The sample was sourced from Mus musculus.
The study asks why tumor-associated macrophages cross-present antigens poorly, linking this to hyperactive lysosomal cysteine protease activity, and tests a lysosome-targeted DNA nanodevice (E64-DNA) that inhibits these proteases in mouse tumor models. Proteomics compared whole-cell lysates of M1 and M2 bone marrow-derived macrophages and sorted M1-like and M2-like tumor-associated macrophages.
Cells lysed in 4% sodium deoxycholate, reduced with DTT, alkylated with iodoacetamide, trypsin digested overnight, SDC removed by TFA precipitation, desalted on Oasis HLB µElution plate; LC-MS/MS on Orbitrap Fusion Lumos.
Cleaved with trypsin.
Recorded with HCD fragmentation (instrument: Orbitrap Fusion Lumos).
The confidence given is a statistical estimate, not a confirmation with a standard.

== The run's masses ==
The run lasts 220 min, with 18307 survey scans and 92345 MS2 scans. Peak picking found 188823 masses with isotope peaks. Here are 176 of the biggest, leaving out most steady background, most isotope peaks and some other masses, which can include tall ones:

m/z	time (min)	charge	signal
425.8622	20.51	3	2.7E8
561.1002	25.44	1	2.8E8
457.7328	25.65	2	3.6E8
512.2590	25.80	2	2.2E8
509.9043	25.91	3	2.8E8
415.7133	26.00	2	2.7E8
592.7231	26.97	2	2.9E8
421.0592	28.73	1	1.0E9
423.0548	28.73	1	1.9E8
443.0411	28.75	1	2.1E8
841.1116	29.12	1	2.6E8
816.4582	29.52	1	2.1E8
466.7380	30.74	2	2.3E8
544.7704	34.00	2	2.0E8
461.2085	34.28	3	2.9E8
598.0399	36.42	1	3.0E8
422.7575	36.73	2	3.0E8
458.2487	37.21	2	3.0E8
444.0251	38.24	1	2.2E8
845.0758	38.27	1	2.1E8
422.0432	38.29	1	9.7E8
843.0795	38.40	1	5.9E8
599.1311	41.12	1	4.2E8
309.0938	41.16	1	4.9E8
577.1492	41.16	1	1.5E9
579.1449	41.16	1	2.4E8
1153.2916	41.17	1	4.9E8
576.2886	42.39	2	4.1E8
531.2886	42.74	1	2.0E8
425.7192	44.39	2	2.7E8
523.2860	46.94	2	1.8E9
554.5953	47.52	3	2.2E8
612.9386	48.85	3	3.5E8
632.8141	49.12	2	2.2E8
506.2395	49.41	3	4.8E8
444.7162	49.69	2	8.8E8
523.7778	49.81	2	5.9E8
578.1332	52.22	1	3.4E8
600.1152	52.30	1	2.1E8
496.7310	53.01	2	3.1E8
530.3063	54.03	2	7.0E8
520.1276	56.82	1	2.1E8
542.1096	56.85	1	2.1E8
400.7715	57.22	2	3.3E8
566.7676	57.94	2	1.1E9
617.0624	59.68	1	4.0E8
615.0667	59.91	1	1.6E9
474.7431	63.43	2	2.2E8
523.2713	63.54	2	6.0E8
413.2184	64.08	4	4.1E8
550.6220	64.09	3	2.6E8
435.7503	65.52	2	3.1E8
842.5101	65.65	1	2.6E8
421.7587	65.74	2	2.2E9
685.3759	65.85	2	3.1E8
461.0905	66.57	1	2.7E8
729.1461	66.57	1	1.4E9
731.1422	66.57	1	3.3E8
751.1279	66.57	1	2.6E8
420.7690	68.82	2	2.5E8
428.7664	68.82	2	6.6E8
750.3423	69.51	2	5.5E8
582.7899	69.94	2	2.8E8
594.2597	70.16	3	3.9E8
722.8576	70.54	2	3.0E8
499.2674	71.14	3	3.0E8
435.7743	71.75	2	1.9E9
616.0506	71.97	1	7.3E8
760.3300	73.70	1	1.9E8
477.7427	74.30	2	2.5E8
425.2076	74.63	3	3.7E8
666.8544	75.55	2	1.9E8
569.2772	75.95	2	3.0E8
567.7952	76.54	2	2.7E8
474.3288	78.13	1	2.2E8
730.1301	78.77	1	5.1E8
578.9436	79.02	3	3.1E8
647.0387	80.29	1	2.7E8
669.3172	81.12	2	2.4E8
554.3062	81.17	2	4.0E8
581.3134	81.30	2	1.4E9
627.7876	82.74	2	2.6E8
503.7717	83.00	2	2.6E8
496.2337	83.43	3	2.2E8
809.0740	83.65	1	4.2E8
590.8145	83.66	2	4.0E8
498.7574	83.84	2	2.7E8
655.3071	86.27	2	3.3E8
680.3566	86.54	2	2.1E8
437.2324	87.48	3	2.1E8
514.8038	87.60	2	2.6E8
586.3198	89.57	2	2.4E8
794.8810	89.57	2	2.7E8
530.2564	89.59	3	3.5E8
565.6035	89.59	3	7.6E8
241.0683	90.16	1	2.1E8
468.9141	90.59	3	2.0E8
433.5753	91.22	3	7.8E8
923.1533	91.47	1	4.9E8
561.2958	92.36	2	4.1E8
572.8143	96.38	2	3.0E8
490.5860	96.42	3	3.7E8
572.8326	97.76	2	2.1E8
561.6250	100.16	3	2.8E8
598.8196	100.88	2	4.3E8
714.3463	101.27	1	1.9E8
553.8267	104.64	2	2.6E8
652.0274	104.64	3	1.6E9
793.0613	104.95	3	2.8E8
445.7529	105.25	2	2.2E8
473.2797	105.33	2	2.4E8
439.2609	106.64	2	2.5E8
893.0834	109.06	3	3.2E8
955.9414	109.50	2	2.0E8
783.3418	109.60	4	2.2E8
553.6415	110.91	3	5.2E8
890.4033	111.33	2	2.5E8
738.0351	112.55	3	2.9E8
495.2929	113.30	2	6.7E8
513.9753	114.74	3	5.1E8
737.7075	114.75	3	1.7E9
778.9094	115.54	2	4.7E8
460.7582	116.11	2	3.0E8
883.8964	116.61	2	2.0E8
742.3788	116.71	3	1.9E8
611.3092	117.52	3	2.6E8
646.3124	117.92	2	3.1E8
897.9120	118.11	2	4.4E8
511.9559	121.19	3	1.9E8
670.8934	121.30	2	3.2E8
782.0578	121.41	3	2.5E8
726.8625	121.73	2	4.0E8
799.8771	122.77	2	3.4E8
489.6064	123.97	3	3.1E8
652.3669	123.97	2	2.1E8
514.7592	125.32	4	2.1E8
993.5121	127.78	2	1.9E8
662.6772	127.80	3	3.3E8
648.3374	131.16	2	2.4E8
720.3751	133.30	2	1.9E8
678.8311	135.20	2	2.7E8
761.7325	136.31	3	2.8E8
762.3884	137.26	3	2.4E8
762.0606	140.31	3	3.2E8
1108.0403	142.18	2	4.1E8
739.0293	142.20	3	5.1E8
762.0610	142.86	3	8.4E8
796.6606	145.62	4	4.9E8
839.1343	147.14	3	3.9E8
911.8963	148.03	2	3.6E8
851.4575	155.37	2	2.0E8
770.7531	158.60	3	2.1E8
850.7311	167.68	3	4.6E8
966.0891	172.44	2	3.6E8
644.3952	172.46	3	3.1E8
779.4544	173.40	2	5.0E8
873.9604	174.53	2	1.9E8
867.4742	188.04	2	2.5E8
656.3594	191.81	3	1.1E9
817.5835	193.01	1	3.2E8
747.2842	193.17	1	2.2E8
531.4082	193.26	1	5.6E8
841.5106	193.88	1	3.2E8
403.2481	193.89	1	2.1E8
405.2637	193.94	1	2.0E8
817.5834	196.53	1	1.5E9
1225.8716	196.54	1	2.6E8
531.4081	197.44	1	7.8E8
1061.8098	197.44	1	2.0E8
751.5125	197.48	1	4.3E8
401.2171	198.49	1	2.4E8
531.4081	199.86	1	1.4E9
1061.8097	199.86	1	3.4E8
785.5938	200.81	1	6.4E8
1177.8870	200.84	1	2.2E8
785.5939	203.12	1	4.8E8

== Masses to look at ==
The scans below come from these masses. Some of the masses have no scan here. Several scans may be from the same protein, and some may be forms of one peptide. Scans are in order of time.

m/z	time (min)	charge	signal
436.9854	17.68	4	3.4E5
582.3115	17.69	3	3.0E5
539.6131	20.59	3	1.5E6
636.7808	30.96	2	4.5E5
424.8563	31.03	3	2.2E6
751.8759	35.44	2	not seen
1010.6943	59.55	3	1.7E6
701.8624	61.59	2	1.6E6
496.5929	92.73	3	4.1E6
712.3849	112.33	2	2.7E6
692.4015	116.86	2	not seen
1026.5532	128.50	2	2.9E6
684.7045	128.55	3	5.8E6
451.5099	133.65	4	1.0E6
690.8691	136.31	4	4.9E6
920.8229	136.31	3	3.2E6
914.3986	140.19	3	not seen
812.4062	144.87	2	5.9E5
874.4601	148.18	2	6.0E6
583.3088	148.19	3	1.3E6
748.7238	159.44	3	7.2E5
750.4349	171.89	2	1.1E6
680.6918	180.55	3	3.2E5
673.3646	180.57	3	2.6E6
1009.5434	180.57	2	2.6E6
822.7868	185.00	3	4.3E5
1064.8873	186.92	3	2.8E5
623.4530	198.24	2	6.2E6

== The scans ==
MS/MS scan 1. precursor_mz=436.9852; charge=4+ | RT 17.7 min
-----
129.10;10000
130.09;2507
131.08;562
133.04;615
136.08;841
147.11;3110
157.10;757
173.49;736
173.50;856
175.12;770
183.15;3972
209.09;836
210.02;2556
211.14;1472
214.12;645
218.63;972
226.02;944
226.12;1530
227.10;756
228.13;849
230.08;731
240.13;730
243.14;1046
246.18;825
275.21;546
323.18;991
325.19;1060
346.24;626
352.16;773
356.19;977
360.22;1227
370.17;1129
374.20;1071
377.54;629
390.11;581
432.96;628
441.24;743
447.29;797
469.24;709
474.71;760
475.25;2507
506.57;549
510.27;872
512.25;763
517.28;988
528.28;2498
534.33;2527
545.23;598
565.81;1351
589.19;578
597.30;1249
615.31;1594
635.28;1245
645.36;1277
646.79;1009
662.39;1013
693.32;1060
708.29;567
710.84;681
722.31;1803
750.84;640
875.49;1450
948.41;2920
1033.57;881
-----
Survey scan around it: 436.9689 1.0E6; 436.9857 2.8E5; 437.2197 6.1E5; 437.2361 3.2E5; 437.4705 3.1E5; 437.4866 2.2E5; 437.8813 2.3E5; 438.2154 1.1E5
Call: KTGSPGSPSAGGVQSTAKK
Est. probability: 0.99
Ions assigned: y(1)-H2O (129.10), y(1)-NH3 (130.09), y(1) (147.11), int. GGV (214.12), y(2) (275.21), y(6)-NH3++ (323.18), y(3) (346.24), b(4)-H2O (356.19), int. PSAGG (370.17), b(4) (374.20), y(12)+++ (377.54), y(4) (447.29), int. PSAGGV (469.24), b(6)-H2O (510.27), y(11)++ (517.28), b(6) (528.28), y(5) (534.33), y(12)++ (565.81), b(7)-H2O (597.30), b(7) (615.31), y(6)-NH3 (645.36), y(6) (662.39), y(9) (875.49), y(11) (1033.57)
Apparently also in the isolation window: PINKSEKPESC[+57.0215]DNVK (4+), giving b(2) (211.14), y(2) (246.18), b(3) (325.19), y(3) (360.22), y(4) (475.25), y(5) (635.28), y(6) (722.31), y(8) (948.41)

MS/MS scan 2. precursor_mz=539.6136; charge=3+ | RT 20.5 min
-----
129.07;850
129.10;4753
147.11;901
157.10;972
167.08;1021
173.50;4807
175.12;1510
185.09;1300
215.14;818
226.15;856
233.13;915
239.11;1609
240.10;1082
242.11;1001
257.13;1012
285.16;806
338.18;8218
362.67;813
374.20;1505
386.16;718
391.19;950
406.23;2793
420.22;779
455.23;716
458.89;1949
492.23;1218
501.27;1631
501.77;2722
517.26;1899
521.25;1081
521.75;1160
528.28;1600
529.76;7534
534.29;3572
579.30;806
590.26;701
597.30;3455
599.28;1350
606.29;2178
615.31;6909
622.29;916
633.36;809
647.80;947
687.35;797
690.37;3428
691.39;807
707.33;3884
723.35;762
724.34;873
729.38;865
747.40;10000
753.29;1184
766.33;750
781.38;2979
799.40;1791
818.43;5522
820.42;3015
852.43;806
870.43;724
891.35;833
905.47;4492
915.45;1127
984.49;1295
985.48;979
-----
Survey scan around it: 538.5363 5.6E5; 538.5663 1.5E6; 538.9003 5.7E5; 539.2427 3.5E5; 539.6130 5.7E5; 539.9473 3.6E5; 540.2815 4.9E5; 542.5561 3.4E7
Relative to scan 1, this peptide measures about 128.09 Da lighter. The peaks in common include that scan's b(4), b(6), b(7) and y(1). Shifted by that mass, divided by the ion's charge: that scan's y(5) to 406.23 (y(4) here), y(6) to 534.29 (y(5) here), y(9) to 747.40 (y(8) here), y(11) to 905.47 (y(10) here), y(12)++ to 501.77 (y(11)++ here).
Call: KTGSPGSPSAGGVQSTAK
Est. probability: 0.99
Ions assigned: int. AG (129.07), y(1)-H2O (129.10), y(1) (147.11), int. GV (157.10), int. SP-H2O (167.08), int. SP (185.09), int. GSP (242.11), int. GVQ (285.16), b(4) (374.20), b(9)-H2O++ (391.19), y(4) (406.23), b(11)-H2O++ (455.23), y(11)++ (501.77), y(5)-NH3 (517.26), b(6) (528.28), y(5) (534.29), b(7)-H2O (597.30), b(7) (615.31), y(6) (633.36), y(7) (690.37), y(8)-H2O (729.38), y(8) (747.40), b(9)-H2O (781.38), b(9) (799.40), y(9) (818.43), b(10)-H2O (852.43), b(10) (870.43), y(10) (905.47), b(12) (984.49), y(11)-NH3 (985.48)

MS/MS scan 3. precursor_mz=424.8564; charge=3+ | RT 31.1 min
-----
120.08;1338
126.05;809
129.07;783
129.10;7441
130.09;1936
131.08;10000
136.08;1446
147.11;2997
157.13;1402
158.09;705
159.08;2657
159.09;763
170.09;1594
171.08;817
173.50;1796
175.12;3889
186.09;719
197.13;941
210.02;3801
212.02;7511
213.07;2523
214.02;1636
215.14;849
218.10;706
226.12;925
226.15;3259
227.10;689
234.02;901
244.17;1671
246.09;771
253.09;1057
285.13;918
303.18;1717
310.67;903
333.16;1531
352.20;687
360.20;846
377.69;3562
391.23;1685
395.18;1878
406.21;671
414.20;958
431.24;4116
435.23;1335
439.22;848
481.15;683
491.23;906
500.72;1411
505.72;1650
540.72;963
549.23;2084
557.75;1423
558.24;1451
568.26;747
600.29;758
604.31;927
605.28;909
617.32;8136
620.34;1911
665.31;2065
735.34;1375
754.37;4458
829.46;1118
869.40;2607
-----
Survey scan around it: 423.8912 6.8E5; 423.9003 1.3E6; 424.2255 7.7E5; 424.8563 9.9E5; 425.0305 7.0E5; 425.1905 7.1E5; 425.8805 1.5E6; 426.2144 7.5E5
Call: SANMDHWQQR
Est. probability: 0.99
Ions assigned: a(2) (131.08), y(1)-NH3 (158.09), b(2) (159.08), imm. W (159.09), y(1) (175.12), y(2) (303.18), y(5)++ (377.69), y(3)-NH3 (414.20), y(3) (431.24), y(7)++ (500.72), b(9)-H2O++ (540.72), y(8)-NH3++ (549.23), y(8)++ (557.75), y(8)++ isotope (558.24), y(4)-NH3 (600.29), y(4) (617.32), y(5) (754.37), y(6) (869.40)

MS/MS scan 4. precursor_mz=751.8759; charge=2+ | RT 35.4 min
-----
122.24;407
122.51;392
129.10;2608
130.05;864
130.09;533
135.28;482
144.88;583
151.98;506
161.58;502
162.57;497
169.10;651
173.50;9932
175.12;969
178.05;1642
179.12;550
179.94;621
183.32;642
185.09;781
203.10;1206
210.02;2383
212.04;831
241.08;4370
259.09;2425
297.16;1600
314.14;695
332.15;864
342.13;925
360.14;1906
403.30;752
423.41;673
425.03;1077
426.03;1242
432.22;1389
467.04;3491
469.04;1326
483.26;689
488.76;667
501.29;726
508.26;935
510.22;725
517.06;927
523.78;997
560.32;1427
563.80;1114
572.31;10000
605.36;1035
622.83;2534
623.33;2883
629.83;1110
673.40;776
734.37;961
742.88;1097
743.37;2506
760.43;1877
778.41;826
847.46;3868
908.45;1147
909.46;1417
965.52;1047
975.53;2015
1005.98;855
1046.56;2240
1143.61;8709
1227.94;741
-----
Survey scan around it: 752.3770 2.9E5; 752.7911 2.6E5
Call: [+42.0106]-SETPAQSSIKQER
Est. probability: 0.99
Ions assigned: b(1) (130.05), int. PA (169.10), y(1) (175.12), b(2)-H2O (241.08), b(2) (259.09), int. PAQ (297.16), a(3) (332.15), b(3)-H2O (342.13), b(3) (360.14), y(3) (432.22), b(5)-H2O (510.22), y(9)++ (523.78), y(4) (560.32), y(10)-NH3++ (563.80), y(10)++ (572.31), y(11)++ (622.83), y(11)++ isotope (623.33), y(5) (673.40), precursor-H2O++ (742.88), precursor-NH3++ (743.37), y(6) (760.43), y(7) (847.46), y(8) (975.53), y(9) (1046.56), y(10) (1143.61)

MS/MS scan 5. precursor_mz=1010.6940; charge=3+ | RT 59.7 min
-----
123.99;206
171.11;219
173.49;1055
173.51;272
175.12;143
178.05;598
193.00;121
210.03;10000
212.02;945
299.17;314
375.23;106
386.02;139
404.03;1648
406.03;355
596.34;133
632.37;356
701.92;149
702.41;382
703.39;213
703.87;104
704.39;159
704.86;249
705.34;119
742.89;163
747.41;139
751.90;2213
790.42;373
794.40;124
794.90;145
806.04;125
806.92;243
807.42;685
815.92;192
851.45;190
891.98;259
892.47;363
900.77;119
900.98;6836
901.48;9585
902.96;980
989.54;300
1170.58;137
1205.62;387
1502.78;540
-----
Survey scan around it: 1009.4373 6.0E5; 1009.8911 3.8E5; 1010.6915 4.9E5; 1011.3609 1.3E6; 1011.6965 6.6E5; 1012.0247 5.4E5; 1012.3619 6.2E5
Call: no confident match

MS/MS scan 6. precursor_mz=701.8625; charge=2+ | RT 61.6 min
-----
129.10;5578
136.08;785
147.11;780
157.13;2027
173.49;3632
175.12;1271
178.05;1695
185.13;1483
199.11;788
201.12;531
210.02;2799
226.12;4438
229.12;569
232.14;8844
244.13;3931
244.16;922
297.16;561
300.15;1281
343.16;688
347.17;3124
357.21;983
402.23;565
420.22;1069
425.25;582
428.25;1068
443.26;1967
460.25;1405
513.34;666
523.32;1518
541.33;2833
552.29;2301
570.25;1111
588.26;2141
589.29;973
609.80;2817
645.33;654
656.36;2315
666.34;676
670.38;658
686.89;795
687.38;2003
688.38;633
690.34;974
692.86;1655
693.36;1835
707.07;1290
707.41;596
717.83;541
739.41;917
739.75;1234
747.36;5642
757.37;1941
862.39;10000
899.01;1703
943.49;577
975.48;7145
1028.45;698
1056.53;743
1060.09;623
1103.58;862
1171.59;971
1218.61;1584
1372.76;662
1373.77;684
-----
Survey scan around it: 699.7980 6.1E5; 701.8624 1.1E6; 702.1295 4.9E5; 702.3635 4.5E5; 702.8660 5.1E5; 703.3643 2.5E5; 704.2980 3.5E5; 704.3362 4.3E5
Call: ALDKLDGTEIN[+0.9840]GR
Est. probability: 0.99
Ions assigned: a(2) (157.13), y(1) (175.12), b(2) (185.13), int. LD-CO (201.12), int. LD (229.12), y(2) (232.14), int. DK (244.13), b(3) (300.15), y(3) (347.17), int. LDK (357.21), b(4) (428.25), y(4) (460.25), a(5) (513.34), b(5)-H2O (523.32), b(5) (541.33), y(10)++ (552.29), y(5) (589.29), y(11)++ (609.80), b(6) (656.36), y(12)++ (666.34), y(6) (690.34), precursor-H2O++ (692.86), precursor-NH3++ (693.36), y(7) (747.36), y(8) (862.39), y(9) (975.48), y(10) (1103.58), b(11) (1171.59), y(11) (1218.61)

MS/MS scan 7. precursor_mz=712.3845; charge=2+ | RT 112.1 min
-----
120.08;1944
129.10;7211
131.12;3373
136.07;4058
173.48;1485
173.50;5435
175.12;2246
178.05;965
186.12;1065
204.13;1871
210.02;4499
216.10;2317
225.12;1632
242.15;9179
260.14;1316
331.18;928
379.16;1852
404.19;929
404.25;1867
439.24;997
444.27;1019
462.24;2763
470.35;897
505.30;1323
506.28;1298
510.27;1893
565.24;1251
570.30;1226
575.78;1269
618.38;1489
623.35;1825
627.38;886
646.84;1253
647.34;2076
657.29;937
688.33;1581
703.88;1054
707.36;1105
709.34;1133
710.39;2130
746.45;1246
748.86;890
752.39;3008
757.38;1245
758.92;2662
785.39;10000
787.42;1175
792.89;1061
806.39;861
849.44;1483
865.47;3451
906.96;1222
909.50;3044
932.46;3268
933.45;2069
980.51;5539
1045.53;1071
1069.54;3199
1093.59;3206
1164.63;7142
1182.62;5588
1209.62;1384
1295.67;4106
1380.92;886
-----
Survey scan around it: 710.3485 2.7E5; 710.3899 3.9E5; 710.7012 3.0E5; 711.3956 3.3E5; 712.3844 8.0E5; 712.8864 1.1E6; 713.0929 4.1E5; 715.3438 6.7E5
Call: LQLC[+57.0215]YQLTTVGK
Est. probability: 0.99
Ions assigned: y(1)-H2O (129.10), imm. Y (136.07), y(2)-H2O (186.12), y(2) (204.13), b(2)-NH3 (225.12), b(2) (242.15), y(4) (404.25), y(5) (505.30), int. QLC[+57.0215]Y (565.24), y(6) (618.38), y(11)-H2O++ (646.84), y(11)-NH3++ (647.34), precursor-NH3++ (703.88), y(7) (746.45), b(6) (806.39), y(8) (909.50), y(9) (1069.54), y(10)-H2O (1164.63), y(10) (1182.62)

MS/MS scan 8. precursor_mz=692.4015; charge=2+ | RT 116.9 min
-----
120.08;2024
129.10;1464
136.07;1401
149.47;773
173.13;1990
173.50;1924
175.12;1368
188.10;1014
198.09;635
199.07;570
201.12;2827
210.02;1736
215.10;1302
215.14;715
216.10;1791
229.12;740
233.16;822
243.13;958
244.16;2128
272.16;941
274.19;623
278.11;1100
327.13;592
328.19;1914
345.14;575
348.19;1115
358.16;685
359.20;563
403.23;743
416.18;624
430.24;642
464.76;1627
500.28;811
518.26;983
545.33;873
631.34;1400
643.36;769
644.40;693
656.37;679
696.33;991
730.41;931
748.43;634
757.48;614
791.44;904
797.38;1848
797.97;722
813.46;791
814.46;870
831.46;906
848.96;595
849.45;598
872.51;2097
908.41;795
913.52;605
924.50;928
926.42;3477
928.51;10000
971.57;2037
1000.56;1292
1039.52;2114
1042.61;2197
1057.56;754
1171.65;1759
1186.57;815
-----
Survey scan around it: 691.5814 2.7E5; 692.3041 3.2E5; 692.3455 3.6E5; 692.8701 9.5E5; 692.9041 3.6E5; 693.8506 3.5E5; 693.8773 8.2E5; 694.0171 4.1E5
Call: SLALSVAVNVAPSR
Est. probability: 0.99
Ions assigned: a(2) (173.13), y(1) (175.12), b(2) (201.12), a(3) (244.16), b(3) (272.16), y(3) (359.20), y(4) (430.24), y(10)++ (500.28), y(6) (643.36), y(8) (813.46)

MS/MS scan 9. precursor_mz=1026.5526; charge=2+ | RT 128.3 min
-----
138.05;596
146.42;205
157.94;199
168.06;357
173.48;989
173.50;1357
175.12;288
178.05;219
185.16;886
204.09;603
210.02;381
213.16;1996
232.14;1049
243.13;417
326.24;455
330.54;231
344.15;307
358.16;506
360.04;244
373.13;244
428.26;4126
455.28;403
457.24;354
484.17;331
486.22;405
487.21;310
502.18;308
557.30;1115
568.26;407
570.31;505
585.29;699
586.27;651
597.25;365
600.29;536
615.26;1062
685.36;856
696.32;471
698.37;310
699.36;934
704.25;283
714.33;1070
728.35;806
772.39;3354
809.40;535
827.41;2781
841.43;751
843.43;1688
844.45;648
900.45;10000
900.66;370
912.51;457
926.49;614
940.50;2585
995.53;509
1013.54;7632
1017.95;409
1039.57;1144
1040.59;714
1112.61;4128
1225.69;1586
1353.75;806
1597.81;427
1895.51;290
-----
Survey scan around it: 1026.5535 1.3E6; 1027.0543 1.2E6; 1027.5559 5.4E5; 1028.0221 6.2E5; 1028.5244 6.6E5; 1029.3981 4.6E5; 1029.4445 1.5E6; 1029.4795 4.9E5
Call: VIIEDEQLVLGASQEPVGR
Est. probability: 0.99
Ions assigned: y(1) (175.12), a(2) (185.16), b(2) (213.16), y(2) (232.14), int. IE (243.13), b(3) (326.24), int. IED (358.16), y(4) (428.26), b(4) (455.28), int. DEQL (486.22), int. EDEQ (502.18), y(5) (557.30), b(5) (570.31), y(6) (685.36), b(6) (699.36), y(7) (772.39), b(7)-H2O (809.40), b(7) (827.41), y(8) (843.43), y(9) (900.45), b(8) (940.50), y(10)-H2O (995.53), y(10) (1013.54), b(9) (1039.57), y(11) (1112.61), y(12) (1225.69), y(13) (1353.75), y(15) (1597.81)

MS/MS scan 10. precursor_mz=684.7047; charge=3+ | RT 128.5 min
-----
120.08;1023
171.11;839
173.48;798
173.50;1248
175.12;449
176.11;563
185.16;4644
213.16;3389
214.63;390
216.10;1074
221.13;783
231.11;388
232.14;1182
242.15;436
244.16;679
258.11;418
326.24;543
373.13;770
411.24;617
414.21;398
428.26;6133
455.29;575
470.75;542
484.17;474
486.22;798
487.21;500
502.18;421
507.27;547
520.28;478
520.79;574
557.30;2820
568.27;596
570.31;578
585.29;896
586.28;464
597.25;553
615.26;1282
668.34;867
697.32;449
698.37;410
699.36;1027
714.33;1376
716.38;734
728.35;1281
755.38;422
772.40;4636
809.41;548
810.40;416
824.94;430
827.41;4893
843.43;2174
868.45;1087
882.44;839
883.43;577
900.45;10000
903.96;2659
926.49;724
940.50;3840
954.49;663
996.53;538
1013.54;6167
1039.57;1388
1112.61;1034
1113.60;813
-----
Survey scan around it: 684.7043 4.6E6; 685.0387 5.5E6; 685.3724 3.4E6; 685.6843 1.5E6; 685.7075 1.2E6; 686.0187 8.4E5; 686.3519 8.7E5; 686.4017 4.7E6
Same neutral mass as scan 9, in a different charge state and at about the same time. The peaks in common include scan 9's y(2), y(4), y(5), y(7), y(8), y(9), y(10) and y(11).
Call: VIIEDEQLVLGASQEPVGR
Est. probability: 0.99
Ions assigned: int. LG (171.11), y(1) (175.12), a(2) (185.16), b(2) (213.16), y(4)++ (214.63), int. SQ (216.10), y(2) (232.14), int. QL (242.15), int. EQ (258.11), b(3) (326.24), int. DEQ (373.13), y(4)-NH3 (411.24), y(4) (428.26), b(4) (455.29), int. DEQL (486.22), int. EDEQ (502.18), y(10)++ (507.27), y(5) (557.30), b(5) (570.31), y(6)-NH3 (668.34), b(6) (699.36), y(7) (772.40), b(7)-H2O (809.41), b(7) (827.41), y(8) (843.43), y(9)-H2O (882.44), y(9)-NH3 (883.43), y(9) (900.45), b(8) (940.50), y(10) (1013.54), b(9) (1039.57), y(11) (1112.61)

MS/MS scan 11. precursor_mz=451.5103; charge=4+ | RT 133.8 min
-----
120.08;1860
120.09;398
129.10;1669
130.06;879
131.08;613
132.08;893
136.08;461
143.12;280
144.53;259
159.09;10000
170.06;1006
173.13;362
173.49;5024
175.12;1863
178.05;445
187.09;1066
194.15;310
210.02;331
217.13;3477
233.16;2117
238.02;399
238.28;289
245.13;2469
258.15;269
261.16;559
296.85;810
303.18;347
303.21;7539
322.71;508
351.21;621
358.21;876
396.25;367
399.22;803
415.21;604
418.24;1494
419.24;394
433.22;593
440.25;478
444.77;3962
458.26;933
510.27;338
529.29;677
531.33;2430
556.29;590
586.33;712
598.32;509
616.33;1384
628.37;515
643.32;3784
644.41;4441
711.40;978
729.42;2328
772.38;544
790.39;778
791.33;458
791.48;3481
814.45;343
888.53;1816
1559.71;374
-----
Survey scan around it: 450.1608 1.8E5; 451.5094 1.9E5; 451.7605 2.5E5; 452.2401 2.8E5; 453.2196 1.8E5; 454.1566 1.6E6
Call: TGIKESLWPFLIDKR
Est. probability: 0.99
Ions assigned: imm. F (120.08), a(2) (131.08), imm. W (159.09), y(1) (175.12), int. PF-CO (217.13), int. FL-CO (233.16), int. PF (245.13), int. KE (258.15), int. FL (261.16), y(7)+++ (296.85), y(2) (303.21), y(5)++ (322.71), int. PFL (358.21), y(6)++ (396.25), y(3) (418.24), y(7)++ (444.77), int. IKES (458.26), y(4) (531.33), int. PFLID (586.33), b(6)-H2O (598.32), b(6) (616.33), y(5) (644.41), b(7)-H2O (711.40), b(7) (729.42), y(6) (791.48), y(7) (888.53)

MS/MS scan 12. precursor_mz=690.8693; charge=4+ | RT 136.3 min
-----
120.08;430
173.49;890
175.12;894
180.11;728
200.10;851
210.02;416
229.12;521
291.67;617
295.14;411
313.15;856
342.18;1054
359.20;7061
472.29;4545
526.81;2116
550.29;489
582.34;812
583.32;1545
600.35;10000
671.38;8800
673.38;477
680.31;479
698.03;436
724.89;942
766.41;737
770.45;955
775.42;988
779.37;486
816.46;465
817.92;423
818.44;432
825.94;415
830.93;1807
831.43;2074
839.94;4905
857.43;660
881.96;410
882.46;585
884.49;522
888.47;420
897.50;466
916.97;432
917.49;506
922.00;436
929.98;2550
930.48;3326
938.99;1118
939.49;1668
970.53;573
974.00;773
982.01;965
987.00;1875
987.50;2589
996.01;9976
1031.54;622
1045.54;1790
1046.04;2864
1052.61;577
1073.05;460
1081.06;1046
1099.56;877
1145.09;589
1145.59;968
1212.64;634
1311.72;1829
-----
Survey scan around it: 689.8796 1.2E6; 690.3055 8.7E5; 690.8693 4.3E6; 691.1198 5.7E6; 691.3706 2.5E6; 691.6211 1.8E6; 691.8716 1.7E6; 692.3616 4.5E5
Call: LDLERETIELVHTEPTNVAQLPSR
Est. probability: 0.99
Ions assigned: y(1) (175.12), y(3)++ (180.11), int. AQ (200.10), b(2) (229.12), y(5)-H2O++ (291.67), int. PTN-H2O (295.14), int. PTN (313.15), y(3)-NH3 (342.18), y(3) (359.20), y(4) (472.29), b(9)++ (550.29), y(5)-H2O (582.34), y(5)-NH3 (583.32), y(5) (600.35), y(6) (671.38), b(12)++ (724.89), b(13)-H2O++ (766.41), y(7) (770.45), b(13)++ (775.42), b(14)-H2O++ (830.93), b(14)-H2O++ isotope (831.43), b(14)++ (839.94), b(7) (857.43), y(8) (884.49), b(15)++ (888.47), b(16)-H2O++ (929.98), b(16)-NH3++ (930.48), b(16)++ (938.99), b(16)++ isotope (939.49), b(8) (970.53), b(17)-H2O++ (987.00), b(17)-NH3++ (987.50), b(17)++ (996.01), b(18)++ (1045.54), b(18)++ isotope (1046.04), b(19)++ (1081.06), b(9) (1099.56), b(20)++ (1145.09), b(20)++ isotope (1145.59), b(10) (1212.64), b(11) (1311.72)

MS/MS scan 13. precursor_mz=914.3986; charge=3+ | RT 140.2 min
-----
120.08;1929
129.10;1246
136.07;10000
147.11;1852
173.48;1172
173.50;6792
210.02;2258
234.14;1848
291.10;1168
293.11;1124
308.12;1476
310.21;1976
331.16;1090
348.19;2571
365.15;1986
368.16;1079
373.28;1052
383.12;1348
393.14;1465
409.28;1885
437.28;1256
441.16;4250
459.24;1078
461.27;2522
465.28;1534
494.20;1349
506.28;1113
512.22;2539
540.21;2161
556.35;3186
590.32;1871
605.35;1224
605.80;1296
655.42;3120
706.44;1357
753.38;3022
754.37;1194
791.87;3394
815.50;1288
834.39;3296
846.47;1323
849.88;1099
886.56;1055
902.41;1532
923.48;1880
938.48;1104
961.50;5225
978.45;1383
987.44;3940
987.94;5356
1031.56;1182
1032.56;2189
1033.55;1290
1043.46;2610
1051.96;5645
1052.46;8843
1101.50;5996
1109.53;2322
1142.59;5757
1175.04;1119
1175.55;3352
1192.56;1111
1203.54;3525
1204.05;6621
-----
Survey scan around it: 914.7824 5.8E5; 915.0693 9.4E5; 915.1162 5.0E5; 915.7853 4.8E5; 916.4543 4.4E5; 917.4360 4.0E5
Call: N[+0.9840]GYGFVEFEDSRDADDAVYELNSK
Est. probability: 0.95
Ions assigned: imm. F (120.08), y(1)-H2O (129.10), imm. Y (136.07), y(1) (147.11), y(2) (234.14), a(3) (308.12), y(3)-NH3 (331.16), y(3) (348.19), a(4) (365.15), int. YGF (368.16), b(4) (393.14), y(4) (461.27), a(5) (512.22), b(5) (540.21), y(5) (590.32), y(6) (753.38), y(14)++ (791.87), y(8) (923.48), y(17)-H2O++ (978.45), y(17)++ (987.44), y(17)++ isotope (987.94), y(18)-NH3++ (1043.46), y(18)++ (1051.96), y(18)++ isotope (1052.46), y(19)++ (1101.50), y(20)++ (1175.04), y(21)++ (1203.54), y(21)++ isotope (1204.05)

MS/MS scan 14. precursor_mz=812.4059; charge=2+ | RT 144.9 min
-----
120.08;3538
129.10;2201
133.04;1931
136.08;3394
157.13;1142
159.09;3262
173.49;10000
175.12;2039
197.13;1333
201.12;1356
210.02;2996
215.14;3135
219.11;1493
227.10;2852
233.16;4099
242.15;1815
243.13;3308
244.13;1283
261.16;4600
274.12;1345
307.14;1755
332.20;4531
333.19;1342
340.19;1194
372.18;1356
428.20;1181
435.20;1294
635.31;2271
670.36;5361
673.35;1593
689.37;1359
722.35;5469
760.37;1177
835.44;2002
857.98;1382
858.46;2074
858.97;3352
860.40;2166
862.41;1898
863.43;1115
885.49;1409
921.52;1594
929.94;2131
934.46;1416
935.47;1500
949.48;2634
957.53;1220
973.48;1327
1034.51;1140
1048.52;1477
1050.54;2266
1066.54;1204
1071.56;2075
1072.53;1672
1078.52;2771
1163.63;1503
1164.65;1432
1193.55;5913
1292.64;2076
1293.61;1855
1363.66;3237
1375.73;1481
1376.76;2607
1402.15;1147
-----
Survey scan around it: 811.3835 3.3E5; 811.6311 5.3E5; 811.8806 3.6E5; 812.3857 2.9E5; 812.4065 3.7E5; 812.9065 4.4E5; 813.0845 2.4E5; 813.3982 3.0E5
Call: IFAVDENLSSIMER
Est. probability: 0.99
Ions assigned: imm. F (120.08), y(1) (175.12), a(2) (233.16), b(2) (261.16), b(3) (332.20), y(3) (435.20), y(5) (635.31), y(6) (722.35), y(7) (835.44), y(8) (949.48), y(9) (1078.52), y(10) (1193.55), y(11) (1292.64), y(12) (1363.66)

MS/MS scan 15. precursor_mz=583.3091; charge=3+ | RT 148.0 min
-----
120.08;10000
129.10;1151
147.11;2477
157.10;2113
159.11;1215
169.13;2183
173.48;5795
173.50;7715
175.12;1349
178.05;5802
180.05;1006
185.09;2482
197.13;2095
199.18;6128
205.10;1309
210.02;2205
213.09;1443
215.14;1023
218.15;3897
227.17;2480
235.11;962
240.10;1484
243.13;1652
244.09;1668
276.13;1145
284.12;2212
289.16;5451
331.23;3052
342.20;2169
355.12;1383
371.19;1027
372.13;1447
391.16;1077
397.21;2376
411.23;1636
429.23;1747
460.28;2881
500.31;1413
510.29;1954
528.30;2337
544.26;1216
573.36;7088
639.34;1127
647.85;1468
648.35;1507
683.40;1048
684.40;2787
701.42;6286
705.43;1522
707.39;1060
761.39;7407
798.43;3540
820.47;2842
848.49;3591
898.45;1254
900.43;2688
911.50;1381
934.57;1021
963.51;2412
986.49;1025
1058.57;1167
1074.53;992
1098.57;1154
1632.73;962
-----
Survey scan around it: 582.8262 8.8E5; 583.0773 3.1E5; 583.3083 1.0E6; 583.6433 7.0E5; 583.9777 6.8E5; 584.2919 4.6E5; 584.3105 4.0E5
Call: LLDSVEQDFQLEIAK
Est. probability: 0.99
Ions assigned: imm. F (120.08), y(1)-H2O (129.10), y(1) (147.11), a(2) (199.18), int. LE-CO (215.14), y(2) (218.15), b(2) (227.17), int. LE (243.13), int. QD (244.09), int. FQ (276.13), y(3) (331.23), b(3) (342.20), int. QLE (371.19), int. QDF (391.16), b(4)-H2O (411.23), b(4) (429.23), y(4) (460.28), a(5) (500.31), b(5)-H2O (510.29), b(5) (528.30), y(5) (573.36), b(6)-H2O (639.34), y(6)-H2O (683.40), y(6)-NH3 (684.40), y(6) (701.42), y(7) (848.49), b(8) (900.43), y(8) (963.51), y(9)-NH3 (1074.53)
Apparently also in the isolation window: DPAGRPLLLTPVLSHPIFDNR (4+), giving y(1) (175.12), b(2) (213.09), b(3) (284.12), y(2) (289.16), b(7) (707.39), y(6) (761.39), y(7) (898.45), y(9) (1098.57)

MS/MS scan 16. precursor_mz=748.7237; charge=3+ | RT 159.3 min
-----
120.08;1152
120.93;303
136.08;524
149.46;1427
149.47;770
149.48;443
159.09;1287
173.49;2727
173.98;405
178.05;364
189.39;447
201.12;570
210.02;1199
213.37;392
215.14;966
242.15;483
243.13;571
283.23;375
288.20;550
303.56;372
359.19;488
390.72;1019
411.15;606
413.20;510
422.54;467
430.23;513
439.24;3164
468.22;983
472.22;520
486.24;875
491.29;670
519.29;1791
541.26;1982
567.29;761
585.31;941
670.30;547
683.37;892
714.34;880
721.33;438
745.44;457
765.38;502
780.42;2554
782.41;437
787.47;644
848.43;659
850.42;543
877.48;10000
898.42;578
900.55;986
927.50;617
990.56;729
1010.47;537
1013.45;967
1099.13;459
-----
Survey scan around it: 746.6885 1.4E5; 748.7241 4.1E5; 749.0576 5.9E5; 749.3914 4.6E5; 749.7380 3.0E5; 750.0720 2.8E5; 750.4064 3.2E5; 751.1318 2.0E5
Call: EIWGVEPSDLQIPPPNLPKD
Est. probability: 0.99
Ions assigned: imm. W (159.09), a(2) (215.14), int. LQ (242.15), b(2) (243.13), y(3) (359.19), y(7)++ (390.72), int. VEPS (413.20), y(8)-H2O++ (430.23), y(8)++ (439.24), b(4)-H2O (468.22), int. WGVE (472.22), b(4) (486.24), int. PPPNL (519.29), int. PSDLQ (541.26), b(5)-H2O (567.29), b(5) (585.31), y(6) (683.37), b(6) (714.34), y(7) (780.42), y(8) (877.48), b(8) (898.42), y(9) (990.56), b(9) (1013.45)

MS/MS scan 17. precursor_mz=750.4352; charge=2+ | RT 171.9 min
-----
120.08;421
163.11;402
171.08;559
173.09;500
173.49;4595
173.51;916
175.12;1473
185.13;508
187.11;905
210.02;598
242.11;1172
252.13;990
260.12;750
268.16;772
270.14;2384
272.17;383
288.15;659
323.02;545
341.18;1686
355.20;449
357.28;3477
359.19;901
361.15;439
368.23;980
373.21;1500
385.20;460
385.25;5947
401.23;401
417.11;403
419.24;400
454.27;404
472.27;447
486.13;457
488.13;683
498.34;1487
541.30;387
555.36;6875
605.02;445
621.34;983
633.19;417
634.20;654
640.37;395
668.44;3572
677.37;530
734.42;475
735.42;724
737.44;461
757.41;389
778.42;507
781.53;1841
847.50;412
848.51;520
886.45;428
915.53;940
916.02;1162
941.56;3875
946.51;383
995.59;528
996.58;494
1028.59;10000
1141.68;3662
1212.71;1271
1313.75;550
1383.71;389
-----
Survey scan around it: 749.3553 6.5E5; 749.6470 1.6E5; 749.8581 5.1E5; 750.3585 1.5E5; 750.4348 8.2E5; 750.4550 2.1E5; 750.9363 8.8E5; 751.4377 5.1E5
Call: VSTALSC[+57.0215]LLGLPLR
Est. probability: 0.99
Ions assigned: int. TA (173.09), y(1) (175.12), int. AL (185.13), b(2) (187.11), int. STA-H2O (242.11), int. STA (260.12), int. GLP (268.16), b(3)-H2O (270.14), b(3) (288.15), b(4)-H2O (341.18), b(4) (359.19), int. LSC[+57.0215] (361.15), y(3)-NH3 (368.23), int. STAL (373.21), y(3) (385.25), b(5)-H2O (454.27), b(5) (472.27), y(4) (498.34), b(6)-H2O (541.30), y(5) (555.36), y(6) (668.44), y(7) (781.53), y(8) (941.56), y(9) (1028.59), y(10) (1141.68), y(11) (1212.71), y(12) (1313.75)

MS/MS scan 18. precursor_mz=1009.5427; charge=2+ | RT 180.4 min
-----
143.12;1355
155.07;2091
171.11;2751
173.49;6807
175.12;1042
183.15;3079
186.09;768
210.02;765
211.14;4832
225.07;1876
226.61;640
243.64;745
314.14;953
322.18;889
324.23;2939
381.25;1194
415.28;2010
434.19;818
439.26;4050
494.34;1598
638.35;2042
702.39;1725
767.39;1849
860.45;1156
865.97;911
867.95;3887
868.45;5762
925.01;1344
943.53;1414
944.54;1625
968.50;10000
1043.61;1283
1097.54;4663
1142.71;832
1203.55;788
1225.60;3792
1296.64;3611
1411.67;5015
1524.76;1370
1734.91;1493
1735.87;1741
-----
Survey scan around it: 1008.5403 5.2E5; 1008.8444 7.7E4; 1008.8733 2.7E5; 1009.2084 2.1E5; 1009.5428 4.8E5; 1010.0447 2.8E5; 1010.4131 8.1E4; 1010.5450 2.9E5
Call: AVLPLLDAQEPC[+57.0215]YLLFR
Est. probability: 0.99
Ions assigned: a(2) (143.12), b(2) (171.11), y(1) (175.12), int. LP-CO (183.15), int. LP (211.14), y(2) (322.18), int. LPL (324.23), b(4) (381.25), int. PLLD (439.26), b(5) (494.34), int. PLLDAQ (638.35), y(14)++ (867.95), y(14)++ isotope (868.45), y(7) (968.50), y(8) (1097.54), y(9) (1225.60), y(10) (1296.64), y(11) (1411.67), y(12) (1524.76), y(14) (1734.91)

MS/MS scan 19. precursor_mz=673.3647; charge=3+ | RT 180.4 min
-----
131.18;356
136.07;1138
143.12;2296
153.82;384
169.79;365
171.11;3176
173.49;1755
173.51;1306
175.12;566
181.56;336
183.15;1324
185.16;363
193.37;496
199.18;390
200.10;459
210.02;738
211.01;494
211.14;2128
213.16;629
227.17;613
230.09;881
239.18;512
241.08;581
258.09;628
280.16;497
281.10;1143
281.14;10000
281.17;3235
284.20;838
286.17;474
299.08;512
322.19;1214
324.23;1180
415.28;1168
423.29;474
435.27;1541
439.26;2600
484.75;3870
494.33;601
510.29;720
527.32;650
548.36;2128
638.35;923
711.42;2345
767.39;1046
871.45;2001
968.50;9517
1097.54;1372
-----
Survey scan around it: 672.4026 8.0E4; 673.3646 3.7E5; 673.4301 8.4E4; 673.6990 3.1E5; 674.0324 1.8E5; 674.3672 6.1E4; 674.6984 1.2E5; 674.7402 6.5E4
Same neutral mass as scan 18, in a different charge state and at about the same time. The peaks in common include that scan's b(2), b(5), y(1), y(2), y(7) and y(8).
Call: AVLPLLDAQEPC[+57.0215]YLLFR
Est. probability: 0.99
Ions assigned: imm. Y (136.07), a(2) (143.12), b(2) (171.11), y(1) (175.12), int. LP-CO (183.15), int. VL-CO (185.16), int. LL-CO (199.18), int. AQ (200.10), int. LP (211.14), int. VL (213.16), int. LL (227.17), int. PC[+57.0215]-CO (230.09), int. PC[+57.0215] (258.09), b(3) (284.20), y(2) (322.19), int. LPL (324.23), y(3) (435.27), int. PLLD (439.26), y(7)++ (484.75), b(5) (494.33), int. PLLDA (510.29), y(4) (548.36), int. PLLDAQ (638.35), y(5) (711.42), y(6) (871.45), y(7) (968.50), y(8) (1097.54)

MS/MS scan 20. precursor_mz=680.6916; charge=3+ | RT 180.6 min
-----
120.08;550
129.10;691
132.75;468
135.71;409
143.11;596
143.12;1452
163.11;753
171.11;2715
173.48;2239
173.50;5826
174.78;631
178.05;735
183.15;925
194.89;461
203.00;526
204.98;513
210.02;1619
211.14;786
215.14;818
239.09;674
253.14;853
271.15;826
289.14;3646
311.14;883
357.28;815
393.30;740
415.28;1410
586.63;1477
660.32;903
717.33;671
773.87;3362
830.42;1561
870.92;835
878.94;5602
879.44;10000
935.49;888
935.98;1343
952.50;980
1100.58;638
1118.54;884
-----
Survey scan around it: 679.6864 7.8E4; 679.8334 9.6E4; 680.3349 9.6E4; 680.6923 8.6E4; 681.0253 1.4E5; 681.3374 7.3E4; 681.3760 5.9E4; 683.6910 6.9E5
Call: AVLPLLDAQEPC[+57.0215]YLLFR + a sodium ion in place of a proton (+21.982 Da) (site open)
Est. probability: 0.40
Not ruled out: none of these (prob. 0.60)
Ions assigned: imm. F (120.08), a(2) (143.12), b(2) (171.11), y(11)++ (717.33), y(12)++ (773.87), y(13)++ (830.42), y(14)++ (878.94), y(14)++ isotope (879.44), y(15)++ (935.49), y(15)++ isotope (935.98)

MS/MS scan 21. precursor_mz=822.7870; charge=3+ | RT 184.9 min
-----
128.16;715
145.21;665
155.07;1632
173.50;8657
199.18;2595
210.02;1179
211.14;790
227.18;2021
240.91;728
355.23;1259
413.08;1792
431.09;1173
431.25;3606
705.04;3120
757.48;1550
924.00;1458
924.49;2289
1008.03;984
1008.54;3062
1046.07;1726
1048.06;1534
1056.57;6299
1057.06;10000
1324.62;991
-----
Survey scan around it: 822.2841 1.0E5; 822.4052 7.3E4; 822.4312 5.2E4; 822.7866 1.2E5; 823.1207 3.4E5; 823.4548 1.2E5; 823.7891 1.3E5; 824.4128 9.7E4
Call: LLQPPAPIMPLDTNWPLLTVSK with a sodium ion in place of a proton (+21.982 Da) (unlocalised)
Est. probability: 0.40
Not ruled out: none of these (prob. 0.60)
Ions assigned: a(2) (199.18), b(2) (227.18), b(3) (355.23), y(7) (757.48), y(16)++ (924.00), y(18)++ (1008.03), y(19)-NH3++ (1048.06), y(19)++ (1056.57), y(19)++ isotope (1057.06)

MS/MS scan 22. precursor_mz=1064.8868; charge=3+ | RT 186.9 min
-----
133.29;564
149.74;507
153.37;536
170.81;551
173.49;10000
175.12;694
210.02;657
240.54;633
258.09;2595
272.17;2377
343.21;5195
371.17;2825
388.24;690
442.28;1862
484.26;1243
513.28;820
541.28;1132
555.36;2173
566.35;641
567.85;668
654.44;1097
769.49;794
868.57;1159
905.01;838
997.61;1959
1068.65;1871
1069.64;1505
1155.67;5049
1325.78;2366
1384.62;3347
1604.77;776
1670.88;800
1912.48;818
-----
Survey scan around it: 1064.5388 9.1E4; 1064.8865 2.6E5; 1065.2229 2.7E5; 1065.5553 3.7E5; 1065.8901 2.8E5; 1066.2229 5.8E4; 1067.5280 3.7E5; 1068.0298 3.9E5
Call: VAAGAETSGPEDAEVPC[+57.0215]LLGISAETLVLVAPR
Est. probability: 0.90
Ions assigned: y(1) (175.12), int. PC[+57.0215] (258.09), y(2) (272.17), y(3) (343.21), int. PC[+57.0215]L (371.17), y(4) (442.28), int. PC[+57.0215]LL (484.26), y(5) (555.36), y(6) (654.44), y(8) (868.57), y(17)++ (905.01), y(9) (997.61), y(10) (1068.65), y(11) (1155.67), y(13) (1325.78), b(15) (1384.62)

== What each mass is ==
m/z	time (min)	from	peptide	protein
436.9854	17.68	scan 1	KTGSPGSPSAGGVQSTAKK	Dync1li2
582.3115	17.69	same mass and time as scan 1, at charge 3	KTGSPGSPSAGGVQSTAKK	Dync1li2
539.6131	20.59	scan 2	KTGSPGSPSAGGVQSTAK	Dync1li2
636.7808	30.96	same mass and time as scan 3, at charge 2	SANMDHWQQR	Mat2b
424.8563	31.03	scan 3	SANMDHWQQR	Mat2b
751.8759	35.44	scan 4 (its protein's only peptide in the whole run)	[+42.0106]-SETPAQSSIKQER	Etv6 (rests on one peptide)
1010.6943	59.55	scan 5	unassigned	-
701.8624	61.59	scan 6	ALDKLDGTEIN[+0.9840]GR	Srsf6
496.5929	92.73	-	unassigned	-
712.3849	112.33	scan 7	LQLC[+57.0215]YQLTTVGK	Copa
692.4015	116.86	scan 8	SLALSVAVNVAPSR	Gcn1
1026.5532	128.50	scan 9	VIIEDEQLVLGASQEPVGR	Twf2
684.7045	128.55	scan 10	VIIEDEQLVLGASQEPVGR	Twf2
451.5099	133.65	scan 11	TGIKESLWPFLIDKR	Mat2b
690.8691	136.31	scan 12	LDLERETIELVHTEPTNVAQLPSR	Twf2
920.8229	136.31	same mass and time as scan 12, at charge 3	LDLERETIELVHTEPTNVAQLPSR	Twf2
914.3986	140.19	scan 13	N[+0.9840]GYGFVEFEDSRDADDAVYELNSK	Srsf6
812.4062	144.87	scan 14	IFAVDENLSSIMER	Usp15
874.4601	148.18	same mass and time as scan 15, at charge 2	LLDSVEQDFQLEIAK	Twf2
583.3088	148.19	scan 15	LLDSVEQDFQLEIAK	Twf2
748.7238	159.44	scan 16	EIWGVEPSDLQIPPPNLPKD	Pygb
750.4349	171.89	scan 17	VSTALSC[+57.0215]LLGLPLR	RtcA
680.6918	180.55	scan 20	AVLPLLDAQEPC[+57.0215]YLLFR with a sodium ion in place of a proton (+21.982 Da) (unlocalised) (only a guess)	Twf2, if the peptide is right
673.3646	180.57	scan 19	AVLPLLDAQEPC[+57.0215]YLLFR	Twf2
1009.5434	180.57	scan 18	AVLPLLDAQEPC[+57.0215]YLLFR	Twf2
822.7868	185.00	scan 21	LLQPPAPIMPLDTNWPLLTVSK plus a sodium ion in place of a proton (+21.982 Da), site not determined (only a guess)	Copa, if the peptide is right
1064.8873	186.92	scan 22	VAAGAETSGPEDAEVPC[+57.0215]LLGISAETLVLVAPR	Sipa1
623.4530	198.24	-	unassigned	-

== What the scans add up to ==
- Scans 1 and 2: 2 peptides of Cytoplasmic dynein 1 light intermediate chain 2 (Dync1li2, Q6PDL0). These scans cover residues 440-458 of its 492 residues.
- Scans 3 and 11: 2 peptides of Methionine adenosyltransferase 2 subunit beta (Mat2b, Q99LB6). These scans cover residues 210-219 and 313-327 of its 334 residues.
- Scans 6 and 13: 2 peptides of Serine/arginine-rich splicing factor 6 (Srsf6, Q3TWW8). These scans cover residues 35-58 and 162-174 of its 339 residues.
- Scans 9, 10, 12, 15, 18 and 19: 4 peptides of Twinfilin-2 (Twf2, Q9Z0P5). These scans cover residues 30-48, 56-72, 205-228 and 279-293 of its 349 residues. Scan 20 may belong here too.